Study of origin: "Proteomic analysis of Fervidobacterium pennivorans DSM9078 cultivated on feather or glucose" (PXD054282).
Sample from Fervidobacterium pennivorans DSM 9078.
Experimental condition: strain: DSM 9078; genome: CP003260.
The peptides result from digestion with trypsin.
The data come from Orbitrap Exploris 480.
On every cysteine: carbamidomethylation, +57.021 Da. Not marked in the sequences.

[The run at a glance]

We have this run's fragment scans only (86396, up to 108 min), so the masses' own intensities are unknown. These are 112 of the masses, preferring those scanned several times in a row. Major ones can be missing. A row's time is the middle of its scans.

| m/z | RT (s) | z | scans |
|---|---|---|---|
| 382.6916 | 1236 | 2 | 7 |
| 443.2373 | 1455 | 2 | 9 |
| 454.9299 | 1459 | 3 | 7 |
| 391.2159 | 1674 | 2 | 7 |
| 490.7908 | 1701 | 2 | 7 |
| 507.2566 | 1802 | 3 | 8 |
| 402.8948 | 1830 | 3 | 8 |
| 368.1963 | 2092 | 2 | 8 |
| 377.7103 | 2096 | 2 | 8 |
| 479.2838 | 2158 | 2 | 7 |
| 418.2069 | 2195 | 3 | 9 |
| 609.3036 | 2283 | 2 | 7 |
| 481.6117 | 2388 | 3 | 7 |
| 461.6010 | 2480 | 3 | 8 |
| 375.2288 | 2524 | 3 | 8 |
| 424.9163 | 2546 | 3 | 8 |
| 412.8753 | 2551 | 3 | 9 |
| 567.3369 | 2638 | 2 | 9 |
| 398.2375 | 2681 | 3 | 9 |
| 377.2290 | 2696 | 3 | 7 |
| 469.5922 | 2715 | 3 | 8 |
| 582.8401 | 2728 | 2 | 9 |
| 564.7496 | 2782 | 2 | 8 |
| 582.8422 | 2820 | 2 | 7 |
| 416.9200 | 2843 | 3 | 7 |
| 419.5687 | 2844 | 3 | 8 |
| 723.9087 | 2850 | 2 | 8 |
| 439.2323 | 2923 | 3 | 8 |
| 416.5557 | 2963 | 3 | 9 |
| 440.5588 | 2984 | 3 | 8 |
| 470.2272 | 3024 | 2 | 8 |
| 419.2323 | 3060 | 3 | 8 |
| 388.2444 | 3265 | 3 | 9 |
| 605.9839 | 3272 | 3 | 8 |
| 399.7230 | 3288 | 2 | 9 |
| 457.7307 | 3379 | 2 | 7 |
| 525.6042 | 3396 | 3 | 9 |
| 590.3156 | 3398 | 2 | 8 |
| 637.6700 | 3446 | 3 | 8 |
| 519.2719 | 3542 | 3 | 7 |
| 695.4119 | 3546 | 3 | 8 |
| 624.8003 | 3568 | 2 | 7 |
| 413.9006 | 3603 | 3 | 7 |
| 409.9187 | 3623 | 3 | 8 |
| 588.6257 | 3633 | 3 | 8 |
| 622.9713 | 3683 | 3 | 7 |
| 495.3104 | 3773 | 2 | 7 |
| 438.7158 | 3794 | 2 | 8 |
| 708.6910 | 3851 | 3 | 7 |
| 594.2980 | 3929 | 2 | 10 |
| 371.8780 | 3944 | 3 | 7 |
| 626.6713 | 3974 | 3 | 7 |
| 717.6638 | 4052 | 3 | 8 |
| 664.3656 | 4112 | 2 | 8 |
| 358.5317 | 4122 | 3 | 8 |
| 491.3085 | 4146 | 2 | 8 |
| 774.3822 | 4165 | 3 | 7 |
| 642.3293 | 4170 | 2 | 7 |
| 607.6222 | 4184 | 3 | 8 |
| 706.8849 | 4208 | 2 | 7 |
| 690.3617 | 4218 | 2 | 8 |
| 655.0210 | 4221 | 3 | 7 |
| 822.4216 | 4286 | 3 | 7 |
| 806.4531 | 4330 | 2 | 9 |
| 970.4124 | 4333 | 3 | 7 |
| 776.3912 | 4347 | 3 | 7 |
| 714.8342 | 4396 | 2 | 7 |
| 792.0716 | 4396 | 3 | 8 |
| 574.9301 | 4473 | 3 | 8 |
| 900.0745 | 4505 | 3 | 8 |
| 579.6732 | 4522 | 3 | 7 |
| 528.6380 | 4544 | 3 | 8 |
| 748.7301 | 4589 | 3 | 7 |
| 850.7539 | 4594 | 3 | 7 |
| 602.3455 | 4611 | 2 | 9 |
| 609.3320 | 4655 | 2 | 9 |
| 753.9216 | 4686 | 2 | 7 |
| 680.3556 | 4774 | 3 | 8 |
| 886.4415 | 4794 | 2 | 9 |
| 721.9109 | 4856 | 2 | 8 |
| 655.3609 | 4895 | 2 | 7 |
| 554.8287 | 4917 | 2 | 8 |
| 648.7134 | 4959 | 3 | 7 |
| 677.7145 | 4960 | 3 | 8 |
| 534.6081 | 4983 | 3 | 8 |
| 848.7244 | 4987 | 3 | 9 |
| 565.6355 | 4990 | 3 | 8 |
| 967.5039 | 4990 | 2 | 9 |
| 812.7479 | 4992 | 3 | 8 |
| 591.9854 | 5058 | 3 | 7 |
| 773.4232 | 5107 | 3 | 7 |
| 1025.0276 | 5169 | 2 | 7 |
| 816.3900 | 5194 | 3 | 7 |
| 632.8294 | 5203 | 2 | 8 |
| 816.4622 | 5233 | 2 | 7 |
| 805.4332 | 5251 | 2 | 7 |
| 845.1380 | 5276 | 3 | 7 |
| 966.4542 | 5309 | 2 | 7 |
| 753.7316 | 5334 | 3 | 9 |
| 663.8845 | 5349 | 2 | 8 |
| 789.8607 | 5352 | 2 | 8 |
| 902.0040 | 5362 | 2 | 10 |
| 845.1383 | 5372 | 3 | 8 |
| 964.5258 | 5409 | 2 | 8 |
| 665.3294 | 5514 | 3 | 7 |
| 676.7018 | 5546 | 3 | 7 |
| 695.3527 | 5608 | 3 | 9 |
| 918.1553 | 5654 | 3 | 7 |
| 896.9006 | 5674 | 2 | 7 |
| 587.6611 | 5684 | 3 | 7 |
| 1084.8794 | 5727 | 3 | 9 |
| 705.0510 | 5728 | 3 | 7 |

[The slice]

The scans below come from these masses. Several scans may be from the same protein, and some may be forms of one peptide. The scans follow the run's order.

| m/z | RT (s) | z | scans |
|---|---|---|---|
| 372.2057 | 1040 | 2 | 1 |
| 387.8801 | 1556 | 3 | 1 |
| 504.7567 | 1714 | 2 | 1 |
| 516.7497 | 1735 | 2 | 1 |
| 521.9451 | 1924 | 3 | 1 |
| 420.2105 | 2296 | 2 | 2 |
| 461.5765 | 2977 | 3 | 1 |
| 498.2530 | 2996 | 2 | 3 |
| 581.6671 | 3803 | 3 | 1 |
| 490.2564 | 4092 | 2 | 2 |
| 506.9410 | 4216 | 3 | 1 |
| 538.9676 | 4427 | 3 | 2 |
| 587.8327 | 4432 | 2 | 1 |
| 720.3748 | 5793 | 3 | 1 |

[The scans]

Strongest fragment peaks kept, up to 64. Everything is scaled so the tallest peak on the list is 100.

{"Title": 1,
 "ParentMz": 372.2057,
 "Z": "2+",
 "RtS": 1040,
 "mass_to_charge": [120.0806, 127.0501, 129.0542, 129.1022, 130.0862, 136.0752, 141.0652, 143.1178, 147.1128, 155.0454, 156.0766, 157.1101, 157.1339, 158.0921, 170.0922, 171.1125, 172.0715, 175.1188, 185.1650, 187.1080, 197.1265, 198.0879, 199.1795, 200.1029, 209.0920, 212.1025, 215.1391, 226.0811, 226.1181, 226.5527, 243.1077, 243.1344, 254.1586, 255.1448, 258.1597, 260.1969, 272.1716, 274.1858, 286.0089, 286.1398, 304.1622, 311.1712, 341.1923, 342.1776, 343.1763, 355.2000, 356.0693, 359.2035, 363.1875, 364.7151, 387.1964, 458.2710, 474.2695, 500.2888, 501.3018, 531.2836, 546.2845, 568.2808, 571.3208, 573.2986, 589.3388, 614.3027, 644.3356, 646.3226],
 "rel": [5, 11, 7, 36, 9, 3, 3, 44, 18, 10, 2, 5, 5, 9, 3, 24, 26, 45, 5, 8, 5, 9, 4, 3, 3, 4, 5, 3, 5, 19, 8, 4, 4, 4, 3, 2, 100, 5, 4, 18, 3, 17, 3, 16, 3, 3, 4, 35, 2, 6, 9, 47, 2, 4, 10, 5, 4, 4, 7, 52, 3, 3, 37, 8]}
Ion assignments: 175.1188: y1 +R; 359.2035: y3 +PS; 458.2710: y4 +V; 573.2986: y5 +D; 644.3356: y6 +A; 171.1125: b2 +VA; 286.1398: b3 +D; 157.1101: y1-H2O; 158.0921: y1-NH3; 341.1923: y3-H2O; 342.1776: y3-NH3; 143.1178: a2; 197.1265: internal VP
Leading candidate: VADVPSR
Match probability: 95%

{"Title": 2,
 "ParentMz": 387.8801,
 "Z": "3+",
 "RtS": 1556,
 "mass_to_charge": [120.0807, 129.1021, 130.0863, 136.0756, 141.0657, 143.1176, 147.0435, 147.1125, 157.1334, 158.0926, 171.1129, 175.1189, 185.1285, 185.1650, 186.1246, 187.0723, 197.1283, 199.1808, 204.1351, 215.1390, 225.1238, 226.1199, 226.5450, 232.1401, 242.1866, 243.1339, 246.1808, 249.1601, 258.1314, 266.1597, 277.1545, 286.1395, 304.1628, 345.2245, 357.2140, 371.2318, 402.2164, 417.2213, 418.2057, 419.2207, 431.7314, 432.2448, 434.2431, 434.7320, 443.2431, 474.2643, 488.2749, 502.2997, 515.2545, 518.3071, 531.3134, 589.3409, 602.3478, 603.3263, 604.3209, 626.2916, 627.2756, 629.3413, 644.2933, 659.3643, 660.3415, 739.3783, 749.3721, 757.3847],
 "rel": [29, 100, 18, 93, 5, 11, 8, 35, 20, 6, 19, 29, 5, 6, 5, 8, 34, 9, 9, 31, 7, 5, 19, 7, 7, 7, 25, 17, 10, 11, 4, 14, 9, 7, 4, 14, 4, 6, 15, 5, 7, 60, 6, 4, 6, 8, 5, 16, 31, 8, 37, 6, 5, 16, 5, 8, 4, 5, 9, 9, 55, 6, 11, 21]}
Ion assignments: 175.1189: y1 +R; 304.1628: y2 +E; 418.2057: y3 +N; 515.2545: y4 +P; 258.1314: y4²⁺; 644.2933: y5 +E; 757.3847: y6 +L; 443.2431: y7²⁺ +K; 277.1545: b2 +YI; 158.0926: y1-NH3; 626.2916: y5-H2O; 627.2756: y5-NH3; 739.3783: y6-H2O; 434.2431: y7-H2O²⁺; 434.7320: y7-NH3²⁺; 249.1601: a2; 371.2318: internal KLE; 136.0756: immonium Y
Leading candidate: YIKLEPNER
Match probability: 99%

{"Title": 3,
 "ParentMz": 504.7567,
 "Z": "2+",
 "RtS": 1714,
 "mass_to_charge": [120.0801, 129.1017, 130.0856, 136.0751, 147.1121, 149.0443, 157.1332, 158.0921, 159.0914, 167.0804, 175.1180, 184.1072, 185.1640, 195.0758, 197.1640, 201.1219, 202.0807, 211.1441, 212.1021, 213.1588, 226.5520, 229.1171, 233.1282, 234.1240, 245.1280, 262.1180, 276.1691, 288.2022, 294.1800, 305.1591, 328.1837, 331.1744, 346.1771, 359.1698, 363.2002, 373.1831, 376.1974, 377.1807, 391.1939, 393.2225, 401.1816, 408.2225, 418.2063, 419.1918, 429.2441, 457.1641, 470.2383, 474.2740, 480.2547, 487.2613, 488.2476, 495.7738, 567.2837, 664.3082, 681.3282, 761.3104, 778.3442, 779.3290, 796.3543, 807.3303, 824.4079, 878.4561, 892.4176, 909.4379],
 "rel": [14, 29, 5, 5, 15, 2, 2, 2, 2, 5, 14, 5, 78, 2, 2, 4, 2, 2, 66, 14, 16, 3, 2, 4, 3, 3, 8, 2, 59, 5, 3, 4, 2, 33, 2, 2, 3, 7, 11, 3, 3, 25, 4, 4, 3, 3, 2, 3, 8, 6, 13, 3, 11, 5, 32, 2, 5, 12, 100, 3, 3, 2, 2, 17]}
Ion assignments: 175.1180: y1 +R; 393.2225: y3 +AF; 480.2547: y4 +S; 567.2837: y5 +S; 681.3282: y6 +N; 796.3543: y7 +D; 909.4379: y8 +I; 213.1588: b2 +VI; 328.1837: b3 +D; 158.0921: y1-NH3; 305.1591: y2-NH3; 376.1974: y3-NH3; 664.3082: y6-NH3; 778.3442: y7-H2O; 779.3290: y7-NH3; 892.4176: y8-NH3; 185.1640: a2; 201.1219: internal ID-CO; 202.0807: internal NS; 229.1171: internal ID; 120.0801: immonium F
Leading candidate: VIDNSSAFR
Match probability: 99%

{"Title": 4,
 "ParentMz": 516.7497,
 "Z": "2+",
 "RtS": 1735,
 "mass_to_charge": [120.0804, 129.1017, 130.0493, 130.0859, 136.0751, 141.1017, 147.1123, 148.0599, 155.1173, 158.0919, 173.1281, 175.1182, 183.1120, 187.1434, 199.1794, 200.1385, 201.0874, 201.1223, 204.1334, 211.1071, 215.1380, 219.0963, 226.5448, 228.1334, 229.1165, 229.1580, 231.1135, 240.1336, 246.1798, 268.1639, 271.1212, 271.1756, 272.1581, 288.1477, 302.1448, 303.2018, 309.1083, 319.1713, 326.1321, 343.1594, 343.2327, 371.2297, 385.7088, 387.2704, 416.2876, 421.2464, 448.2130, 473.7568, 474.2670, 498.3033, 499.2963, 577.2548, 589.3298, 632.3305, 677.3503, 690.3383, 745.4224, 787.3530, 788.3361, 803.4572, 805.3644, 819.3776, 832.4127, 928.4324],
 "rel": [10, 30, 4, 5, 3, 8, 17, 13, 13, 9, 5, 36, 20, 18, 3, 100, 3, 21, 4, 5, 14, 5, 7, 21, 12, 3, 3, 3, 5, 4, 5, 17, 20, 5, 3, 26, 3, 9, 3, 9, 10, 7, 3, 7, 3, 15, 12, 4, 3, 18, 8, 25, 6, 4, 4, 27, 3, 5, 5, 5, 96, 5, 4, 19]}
Ion assignments: 175.1182: y1 +R; 319.1713: y3 +SG; 448.2130: y4 +E; 577.2548: y5 +E; 690.3383: y6 +I; 805.3644: y7 +D; 228.1334: b2 +NI; 343.1594: b3 +D; 158.0919: y1-NH3; 302.1448: y3-NH3; 787.3530: y7-H2O; 788.3361: y7-NH3; 211.1071: b2-NH3; 326.1321: b3-NH3; 200.1385: a2; 201.1223: internal ID-CO; 229.1165: internal ID
Leading candidate: NIDIEESGR
Match probability: 99%

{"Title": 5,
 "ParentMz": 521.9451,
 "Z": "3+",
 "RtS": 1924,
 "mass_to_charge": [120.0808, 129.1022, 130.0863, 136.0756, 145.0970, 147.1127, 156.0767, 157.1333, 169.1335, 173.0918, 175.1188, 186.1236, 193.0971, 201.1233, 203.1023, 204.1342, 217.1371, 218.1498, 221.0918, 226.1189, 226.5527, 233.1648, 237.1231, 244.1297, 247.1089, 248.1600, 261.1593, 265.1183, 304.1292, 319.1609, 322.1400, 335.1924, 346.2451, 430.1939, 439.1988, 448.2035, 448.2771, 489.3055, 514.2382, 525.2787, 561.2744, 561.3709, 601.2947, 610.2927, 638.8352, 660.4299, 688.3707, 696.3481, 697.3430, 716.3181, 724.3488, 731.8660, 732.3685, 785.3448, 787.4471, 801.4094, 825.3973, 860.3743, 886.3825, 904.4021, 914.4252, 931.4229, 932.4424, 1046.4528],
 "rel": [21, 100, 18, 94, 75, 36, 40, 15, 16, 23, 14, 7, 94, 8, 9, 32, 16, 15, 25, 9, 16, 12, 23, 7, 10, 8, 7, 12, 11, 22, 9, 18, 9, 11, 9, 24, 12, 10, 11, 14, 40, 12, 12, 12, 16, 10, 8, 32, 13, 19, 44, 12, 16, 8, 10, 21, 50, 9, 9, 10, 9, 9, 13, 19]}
Ion assignments: 147.1127: y1 +K; 248.1600: y2 +T; 335.1924: y3 +S; 448.2771: y4 +I; 660.4299: y6 +VL; 601.2947: b5; 716.3181: b6 +D; 904.4021: b8 +ST; 129.1022: y1-H2O; 130.0863: y1-NH3; 120.0808: b2-NH3²⁺; 785.3448: b7-H2O; 886.3825: b8-H2O
Leading candidate: RVESEDSTVLISTK
Match probability: 90%

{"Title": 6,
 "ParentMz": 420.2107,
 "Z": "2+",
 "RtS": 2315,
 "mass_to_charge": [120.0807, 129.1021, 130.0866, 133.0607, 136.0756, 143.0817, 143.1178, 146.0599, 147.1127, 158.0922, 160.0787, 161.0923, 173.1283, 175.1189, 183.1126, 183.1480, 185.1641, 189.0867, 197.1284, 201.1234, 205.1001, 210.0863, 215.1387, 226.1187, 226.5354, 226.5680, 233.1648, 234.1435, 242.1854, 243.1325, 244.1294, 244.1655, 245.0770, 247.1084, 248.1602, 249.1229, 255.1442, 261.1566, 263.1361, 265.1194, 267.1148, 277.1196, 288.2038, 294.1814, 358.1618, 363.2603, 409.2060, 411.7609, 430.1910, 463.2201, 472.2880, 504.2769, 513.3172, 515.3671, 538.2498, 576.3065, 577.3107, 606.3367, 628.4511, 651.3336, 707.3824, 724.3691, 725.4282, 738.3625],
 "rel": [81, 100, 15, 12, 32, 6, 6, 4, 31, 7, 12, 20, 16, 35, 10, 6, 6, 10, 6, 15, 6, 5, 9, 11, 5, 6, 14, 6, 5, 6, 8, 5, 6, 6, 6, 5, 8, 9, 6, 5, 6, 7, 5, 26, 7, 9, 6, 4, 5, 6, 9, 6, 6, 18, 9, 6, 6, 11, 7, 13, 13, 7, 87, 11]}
Ion assignments: 147.1127: y1 +K; 294.1814: y2 +F; 409.2060: y3 +D; 538.2498: y4 +E; 651.3336: y5 +L; 738.3625: y6 +S; 189.0867: b2 +TS; 129.1021: y1-H2O; 130.0866: y1-NH3; 161.0923: a2; 358.1618: internal LED; 120.0807: immonium F
Leading candidate: TSLEDFK
Match probability: 99%

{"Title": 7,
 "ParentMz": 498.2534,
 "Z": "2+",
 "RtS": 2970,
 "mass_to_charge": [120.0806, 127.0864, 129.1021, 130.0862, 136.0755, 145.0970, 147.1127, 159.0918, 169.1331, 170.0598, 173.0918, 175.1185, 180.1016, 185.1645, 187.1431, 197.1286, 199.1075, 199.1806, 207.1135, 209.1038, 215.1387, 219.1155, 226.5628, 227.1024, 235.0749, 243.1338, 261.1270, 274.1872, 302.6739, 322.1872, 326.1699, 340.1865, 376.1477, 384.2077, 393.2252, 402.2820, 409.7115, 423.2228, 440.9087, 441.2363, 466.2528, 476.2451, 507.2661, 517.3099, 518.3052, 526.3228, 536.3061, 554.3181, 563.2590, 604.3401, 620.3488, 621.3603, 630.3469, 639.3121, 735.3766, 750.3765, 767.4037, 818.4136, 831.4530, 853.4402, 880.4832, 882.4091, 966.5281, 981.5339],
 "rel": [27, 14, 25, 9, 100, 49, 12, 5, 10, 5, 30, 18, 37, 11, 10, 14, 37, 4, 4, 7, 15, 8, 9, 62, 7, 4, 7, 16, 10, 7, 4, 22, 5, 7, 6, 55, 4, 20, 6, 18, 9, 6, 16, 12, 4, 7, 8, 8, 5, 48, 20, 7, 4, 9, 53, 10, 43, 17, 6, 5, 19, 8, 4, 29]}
Ion assignments: 175.1185: y1 +R; 322.1872: y2 +F; 393.2252: y3 +A; 507.2661: y4 +N; 620.3488: y5 +L; 735.3766: y6 +D; 882.4091: y7 +M[Oxidation]; 261.1270: b2 +LM[Oxidation]; 376.1477: b3 +D; 818.4136: y7-CH4SO; 197.1286: b2-CH4SO; 466.2528: precursor-CH4SO²⁺; 120.0806: immonium F
Leading candidate: LM[Oxidation]DLNAFR
Match probability: 99%
Likely co-fragmented peptide: ATPELTLYSDVRK (3+), giving 147.1127: y1; 173.0918: b2; 402.2820: y3; 517.3099: y4; 604.3401: y5; 767.4037: y6; 880.4832: y7; 981.5339: y8

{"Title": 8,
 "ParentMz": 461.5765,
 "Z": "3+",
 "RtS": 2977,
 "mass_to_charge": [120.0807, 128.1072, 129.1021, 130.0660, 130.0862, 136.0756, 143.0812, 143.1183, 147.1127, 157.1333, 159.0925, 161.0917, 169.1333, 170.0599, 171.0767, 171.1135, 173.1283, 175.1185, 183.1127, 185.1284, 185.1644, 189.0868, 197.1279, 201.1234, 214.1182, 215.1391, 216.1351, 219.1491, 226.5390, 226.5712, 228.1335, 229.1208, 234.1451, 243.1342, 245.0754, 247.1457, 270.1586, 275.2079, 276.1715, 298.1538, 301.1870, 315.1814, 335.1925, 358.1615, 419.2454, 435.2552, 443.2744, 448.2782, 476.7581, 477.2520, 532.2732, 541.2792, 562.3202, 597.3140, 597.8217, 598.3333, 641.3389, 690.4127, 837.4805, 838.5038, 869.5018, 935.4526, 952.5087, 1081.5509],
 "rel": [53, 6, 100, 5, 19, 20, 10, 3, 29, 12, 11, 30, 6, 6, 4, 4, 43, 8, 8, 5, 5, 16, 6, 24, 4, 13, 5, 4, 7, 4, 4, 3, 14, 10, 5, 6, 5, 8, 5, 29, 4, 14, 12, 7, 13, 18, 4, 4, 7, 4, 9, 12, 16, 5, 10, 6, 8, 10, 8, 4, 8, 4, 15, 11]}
Compared with scan 6, this peptide measures about 543.30 Da heavier. Recurring here: that scan's b2 and y1. Moved by the same mass: that scan's y2 to 837.4805 (y7 here), y3 to 952.5087 (y8 here), y4 to 1081.5509 (y9 here).
Ion assignments: 147.1127: y1 +K; 234.1451: y2 +S; 335.1925: y3 +T; 448.2782: y4 +I; 562.3202: y5 +N; 690.4127: y6 +K; 837.4805: y7 +F; 419.2454: y7²⁺; 952.5087: y8 +D; 476.7581: y8²⁺; 1081.5509: y9 +E; 541.2792: y9²⁺; 597.8217: y10²⁺ +L; 641.3389: y11²⁺ +S; 189.0868: b2 +TS; 935.4526: b8; 129.1021: y1-H2O; 130.0862: y1-NH3; 216.1351: y2-H2O; 159.0925: y3-H2O²⁺; 532.2732: y9-H2O²⁺; 171.0767: b2-H2O; 161.0917: a2; 173.1283: internal SL-CO; 183.1127: internal SL-H2O; 197.1279: internal IT-H2O; 201.1234: internal SL; 215.1391: internal IT; 228.1335: internal NI; 243.1342: internal LE; 245.0754: internal ED; 276.1715: internal FK; 358.1615: internal LED; 120.0807: immonium F
Leading candidate: TSLEDFKNITSK
Match probability: 99%

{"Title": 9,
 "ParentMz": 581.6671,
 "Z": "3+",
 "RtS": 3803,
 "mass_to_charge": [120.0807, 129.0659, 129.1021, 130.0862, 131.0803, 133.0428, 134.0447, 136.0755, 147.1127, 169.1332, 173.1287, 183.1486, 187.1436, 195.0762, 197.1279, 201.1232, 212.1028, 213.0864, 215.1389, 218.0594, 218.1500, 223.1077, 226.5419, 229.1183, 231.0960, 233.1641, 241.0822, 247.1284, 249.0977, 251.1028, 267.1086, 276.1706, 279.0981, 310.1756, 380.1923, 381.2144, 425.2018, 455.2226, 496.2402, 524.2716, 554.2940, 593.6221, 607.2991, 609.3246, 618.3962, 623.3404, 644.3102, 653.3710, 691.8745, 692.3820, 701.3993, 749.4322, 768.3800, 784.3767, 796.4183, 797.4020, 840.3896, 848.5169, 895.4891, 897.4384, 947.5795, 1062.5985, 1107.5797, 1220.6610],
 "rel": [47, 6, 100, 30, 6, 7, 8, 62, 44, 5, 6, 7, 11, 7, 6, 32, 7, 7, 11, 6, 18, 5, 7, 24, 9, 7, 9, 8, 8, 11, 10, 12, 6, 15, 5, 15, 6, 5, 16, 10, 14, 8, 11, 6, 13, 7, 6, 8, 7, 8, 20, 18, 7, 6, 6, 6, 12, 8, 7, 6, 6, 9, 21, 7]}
Ion assignments: 147.1127: y1 +K; 618.3962: y5; 749.4322: y6 +M; 947.5795: y8 +VV; 1062.5985: y9 +D; 701.3993: y12²⁺ +PNK; 229.1183: b2 +DL; 796.4183: b7; 895.4891: b8 +V; 129.1021: y1-H2O; 130.0862: y1-NH3; 692.3820: y12-H2O²⁺; 1107.5797: b10-H2O; 554.2940: b10-H2O²⁺; 201.1232: a2; 455.2226: internal PNKD
Leading candidate: DLIPNKDVVMTLTRK
Match probability: 99%

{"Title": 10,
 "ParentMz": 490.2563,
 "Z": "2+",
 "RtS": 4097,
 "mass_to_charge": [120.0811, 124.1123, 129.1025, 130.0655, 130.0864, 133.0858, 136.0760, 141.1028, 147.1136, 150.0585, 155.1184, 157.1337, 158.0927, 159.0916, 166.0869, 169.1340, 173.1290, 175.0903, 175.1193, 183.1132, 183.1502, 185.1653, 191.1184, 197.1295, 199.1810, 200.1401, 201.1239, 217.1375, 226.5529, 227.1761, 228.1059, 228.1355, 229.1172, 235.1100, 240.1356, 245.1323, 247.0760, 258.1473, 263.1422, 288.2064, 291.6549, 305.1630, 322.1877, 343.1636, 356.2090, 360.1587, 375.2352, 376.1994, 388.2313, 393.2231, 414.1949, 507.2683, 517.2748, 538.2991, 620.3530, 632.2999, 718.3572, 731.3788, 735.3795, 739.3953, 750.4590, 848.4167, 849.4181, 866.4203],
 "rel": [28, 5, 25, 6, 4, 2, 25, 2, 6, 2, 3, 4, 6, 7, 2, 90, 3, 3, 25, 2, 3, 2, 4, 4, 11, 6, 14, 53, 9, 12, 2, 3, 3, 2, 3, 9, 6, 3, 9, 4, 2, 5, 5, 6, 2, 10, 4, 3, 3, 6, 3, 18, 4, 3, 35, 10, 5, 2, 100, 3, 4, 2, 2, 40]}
Against scan 7, the neutral mass is about 15.99 Da lighter. Recurring here: scan 7's y1, y2, y3, y4, y5 and y6. Shifted by that mass: scan 7's b2 to 245.1323, b3 to 360.1587, y7 to 866.4203.
Ion assignments: 175.1193: y1 +R; 322.1877: y2 +F; 393.2231: y3 +A; 507.2683: y4 +N; 620.3530: y5 +L; 735.3795: y6 +D; 866.4203: y7 +M; 245.1323: b2 +LM; 360.1587: b3 +D; 158.0927: y1-NH3; 305.1630: y2-NH3; 376.1994: y3-NH3; 718.3572: y6-NH3; 848.4167: y7-H2O; 217.1375: a2; 200.1401: internal LN-CO; 201.1239: internal DL-CO; 228.1355: internal LN; 229.1172: internal DL; 247.0760: internal MD; 343.1636: internal DLN; 120.0811: immonium F
Leading candidate: LMDLNAFR
Match probability: 99%

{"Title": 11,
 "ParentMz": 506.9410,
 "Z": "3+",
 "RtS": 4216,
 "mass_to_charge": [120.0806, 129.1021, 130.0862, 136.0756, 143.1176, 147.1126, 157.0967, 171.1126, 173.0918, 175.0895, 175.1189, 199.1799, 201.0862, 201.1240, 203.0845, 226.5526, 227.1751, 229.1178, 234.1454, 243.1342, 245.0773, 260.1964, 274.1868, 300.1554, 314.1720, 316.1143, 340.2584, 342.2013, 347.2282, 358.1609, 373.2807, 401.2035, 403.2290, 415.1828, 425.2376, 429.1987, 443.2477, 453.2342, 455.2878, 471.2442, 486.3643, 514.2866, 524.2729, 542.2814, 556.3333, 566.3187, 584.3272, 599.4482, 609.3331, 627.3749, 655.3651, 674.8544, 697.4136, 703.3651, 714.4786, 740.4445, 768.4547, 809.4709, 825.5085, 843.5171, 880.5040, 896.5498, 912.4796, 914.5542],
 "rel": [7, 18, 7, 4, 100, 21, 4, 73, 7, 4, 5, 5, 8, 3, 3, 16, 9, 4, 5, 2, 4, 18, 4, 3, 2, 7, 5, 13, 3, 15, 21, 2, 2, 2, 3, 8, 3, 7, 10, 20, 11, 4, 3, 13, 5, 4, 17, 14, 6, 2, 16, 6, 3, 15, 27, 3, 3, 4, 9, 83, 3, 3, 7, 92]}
Ion assignments: 175.1189: y1 +R; 274.1868: y2 +V; 403.2290: y3 +E; 609.3331: y10²⁺; 674.8544: y11²⁺ +M; 703.3651: y12²⁺ +G; 171.1126: b2 +LG; 143.1176: a2; 120.0806: immonium F
Leading candidate: LGMSIRFPVDEVR
Match probability: 99%
Likely co-fragmented peptide: VAEDLLLIK (2+), giving 147.1126: y1; 260.1964: y2; 300.1554: b3; 373.2807: y3; 415.1828: b4; 486.3643: y4; 599.4482: y5; 714.4786: y6; 843.5171: y7; 914.5542: y8

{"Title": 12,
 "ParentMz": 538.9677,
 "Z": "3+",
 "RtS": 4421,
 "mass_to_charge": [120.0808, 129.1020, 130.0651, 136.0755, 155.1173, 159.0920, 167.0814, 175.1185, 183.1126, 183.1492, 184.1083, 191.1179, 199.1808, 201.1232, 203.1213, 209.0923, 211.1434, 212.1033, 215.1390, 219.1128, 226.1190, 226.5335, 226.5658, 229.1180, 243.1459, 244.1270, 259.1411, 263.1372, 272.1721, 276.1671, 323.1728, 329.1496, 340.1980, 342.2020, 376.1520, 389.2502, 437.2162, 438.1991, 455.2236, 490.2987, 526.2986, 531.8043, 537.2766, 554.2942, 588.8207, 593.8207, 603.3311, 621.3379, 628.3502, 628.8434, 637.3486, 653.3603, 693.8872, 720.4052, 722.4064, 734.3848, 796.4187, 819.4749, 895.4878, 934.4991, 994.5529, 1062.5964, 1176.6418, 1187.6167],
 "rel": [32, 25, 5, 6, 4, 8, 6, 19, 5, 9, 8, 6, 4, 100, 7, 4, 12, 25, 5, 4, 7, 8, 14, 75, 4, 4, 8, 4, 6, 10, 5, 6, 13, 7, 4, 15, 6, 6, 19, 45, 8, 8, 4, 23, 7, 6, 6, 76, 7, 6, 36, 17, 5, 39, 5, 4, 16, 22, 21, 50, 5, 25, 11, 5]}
Against scan 9, the neutral mass is about 128.10 Da lighter. Shared peaks include scan 9's b2, b7 and b8. Shifted by that mass, divided by the ion's charge: that scan's y5 to 490.2987 (y4 here), y6 to 621.3379 (y5 here), y8 to 819.4749 (y7 here), y9 to 934.4991 (y8 here), y12²⁺ to 637.3486 (y11²⁺ here).
Ion assignments: 175.1185: y1 +R; 276.1671: y2 +T; 389.2502: y3 +L; 490.2987: y4 +T; 621.3379: y5 +M; 720.4052: y6 +V; 819.4749: y7 +V; 934.4991: y8 +D; 1062.5964: y9 +K; 531.8043: y9²⁺; 1176.6418: y10 +N; 588.8207: y10²⁺; 637.3486: y11²⁺ +P; 693.8872: y12²⁺ +I; 229.1180: b2 +DL; 342.2020: b3 +I; 796.4187: b7; 895.4878: b8 +V; 994.5529: b9 +V; 259.1411: y2-NH3; 603.3311: y5-H2O; 628.3502: y11-H2O²⁺; 554.2942: b10-H2O²⁺; 201.1232: a2; 183.1492: internal IP-CO; 184.1083: internal PN-CO; 211.1434: internal IP; 212.1033: internal PN; 215.1390: internal TL; 243.1459: internal NK; 244.1270: internal KD; 340.1980: internal PNK; 455.2236: internal PNKD; 653.3603: internal PNKDVV
Leading candidate: DLIPNKDVVMTLTR
Match probability: 99%

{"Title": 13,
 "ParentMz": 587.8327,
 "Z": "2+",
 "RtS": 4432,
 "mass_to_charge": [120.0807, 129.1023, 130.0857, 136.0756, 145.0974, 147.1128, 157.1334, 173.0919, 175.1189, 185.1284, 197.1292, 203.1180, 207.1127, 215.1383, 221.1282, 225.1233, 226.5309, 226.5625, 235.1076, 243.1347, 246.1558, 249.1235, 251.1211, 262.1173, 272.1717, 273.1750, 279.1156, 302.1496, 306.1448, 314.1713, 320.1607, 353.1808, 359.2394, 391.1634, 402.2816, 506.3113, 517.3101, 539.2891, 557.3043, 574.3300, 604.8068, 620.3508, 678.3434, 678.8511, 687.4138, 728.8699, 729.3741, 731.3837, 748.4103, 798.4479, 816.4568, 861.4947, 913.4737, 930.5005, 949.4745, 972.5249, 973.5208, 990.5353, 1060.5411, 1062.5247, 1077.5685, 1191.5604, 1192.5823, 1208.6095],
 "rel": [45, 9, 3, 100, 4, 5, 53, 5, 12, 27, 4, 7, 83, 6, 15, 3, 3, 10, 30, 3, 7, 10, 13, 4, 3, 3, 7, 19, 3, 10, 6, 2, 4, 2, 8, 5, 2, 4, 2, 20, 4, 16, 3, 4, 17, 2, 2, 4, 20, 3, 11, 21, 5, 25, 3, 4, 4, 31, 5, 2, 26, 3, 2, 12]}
Ion assignments: 175.1189: y1 +R; 246.1558: y2 +A; 359.2394: y3 +I; 506.3113: y4 +F; 620.3508: y5 +N; 748.4103: y6 +Q; 861.4947: y7 +L; 990.5353: y8 +E; 185.1284: b2 +AI; 314.1713: b3 +E; 731.3837: y6-NH3; 972.5249: y8-H2O; 157.1334: a2; 120.0807: immonium F; 973.5208: y8-H2O isotope
Leading candidate: AIELQNFIAR
Match probability: 99%
Likely co-fragmented peptide: AYATFMFNELGDRVK (3+), giving 147.1128: y1; 235.1076: b2; 306.1448: b3; 402.2816: y3; 517.3101: y4; 574.3300: y5; 687.4138: y6; 816.4568: y7; 930.5005: y8; 1077.5685: y9; 1208.6095: y10

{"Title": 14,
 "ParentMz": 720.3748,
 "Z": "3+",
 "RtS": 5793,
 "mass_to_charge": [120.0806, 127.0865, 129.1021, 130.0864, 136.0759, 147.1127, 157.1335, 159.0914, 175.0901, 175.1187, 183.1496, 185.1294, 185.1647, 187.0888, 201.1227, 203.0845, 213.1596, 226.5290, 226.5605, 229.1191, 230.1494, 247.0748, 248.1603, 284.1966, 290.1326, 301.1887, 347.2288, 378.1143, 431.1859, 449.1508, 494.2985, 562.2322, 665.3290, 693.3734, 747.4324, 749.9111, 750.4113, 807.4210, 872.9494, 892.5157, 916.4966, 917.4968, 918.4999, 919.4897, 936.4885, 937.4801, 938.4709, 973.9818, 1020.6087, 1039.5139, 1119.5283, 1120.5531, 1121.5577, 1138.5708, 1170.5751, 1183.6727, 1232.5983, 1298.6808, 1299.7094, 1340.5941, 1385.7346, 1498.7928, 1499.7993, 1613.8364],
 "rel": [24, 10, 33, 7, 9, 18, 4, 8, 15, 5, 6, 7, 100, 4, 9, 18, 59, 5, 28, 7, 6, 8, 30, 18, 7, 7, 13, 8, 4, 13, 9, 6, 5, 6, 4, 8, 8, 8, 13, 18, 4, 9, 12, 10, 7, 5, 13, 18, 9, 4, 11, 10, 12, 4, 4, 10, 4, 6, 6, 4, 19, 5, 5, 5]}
Ion assignments: 147.1127: y1 +K; 248.1603: y2 +T; 347.2288: y3 +V; 494.2985: y4 +F; 892.5157: y8; 1020.6087: y9 +K; 1183.6727: y10 +Y; 1298.6808: y11 +D; 1385.7346: y12 +S; 693.3734: y12²⁺; 1498.7928: y13 +I; 749.9111: y13²⁺; 1613.8364: y14 +D; 807.4210: y14²⁺; 872.9494: y15²⁺ +M; 938.4709: y16²⁺ +M; 973.9818: y17²⁺ +A; 213.1596: b2 +VL; 284.1966: b3 +A; 129.1021: y1-H2O; 130.0864: y1-NH3; 230.1494: y2-H2O; 185.1647: a2; 157.1335: internal LA-CO; 175.0901: internal AM-CO; 185.1294: internal LA; 201.1227: internal IS; 203.0845: internal AM; 229.1191: internal DI; 247.0748: internal MD; 378.1143: internal MMD; 449.1508: internal AMMD; 120.0806: immonium F; 136.0759: immonium Y; 750.4113: y13²⁺ isotope; 1499.7993: y13 isotope
Leading candidate: VLAMMDISDYKGDLLFVTK
Match probability: 99%

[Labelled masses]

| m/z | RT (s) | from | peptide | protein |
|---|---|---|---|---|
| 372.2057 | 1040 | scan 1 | VADVPSR | gyrA |
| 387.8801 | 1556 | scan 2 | YIKLEPNER | gyrA |
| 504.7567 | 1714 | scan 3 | VIDNSSAFR | Aspartate-semialdehyde dehydrogenase (H9UAA7) |
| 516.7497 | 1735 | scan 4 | NIDIEESGR | gyrA |
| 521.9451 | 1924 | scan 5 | RVESEDSTVLISTK | gyrA |
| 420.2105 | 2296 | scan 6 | TSLEDFK | gyrA |
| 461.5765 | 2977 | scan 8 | TSLEDFKNITSK | gyrA |
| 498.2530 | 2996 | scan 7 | LM[Oxidation]DLNAFR | gyrA |
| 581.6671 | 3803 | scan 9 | DLIPNKDVVMTLTRK | gyrA |
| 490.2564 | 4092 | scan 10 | LMDLNAFR | gyrA |
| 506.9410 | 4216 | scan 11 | LGMSIRFPVDEVR | gyrA |
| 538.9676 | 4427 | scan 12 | DLIPNKDVVMTLTR | gyrA |
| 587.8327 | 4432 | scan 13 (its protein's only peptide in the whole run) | AIELQNFIAR | Prepilin-type N-terminal cleavage/methylation domain-containing protein (H9UD33) (rests on one peptide) |
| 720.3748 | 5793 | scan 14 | VLAMMDISDYKGDLLFVTK | gyrA |

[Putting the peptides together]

- Scans 1, 2, 4, 5, 6, 7, 8, 9, 10, 11, 12 and 14: 11 peptides of DNA gyrase subunit A (gyrA, H9UC65). These scans cover residues 516-530, 535-542, 588-596, 606-633, 640-651, 669-695 and 793-799 of its 827 residues.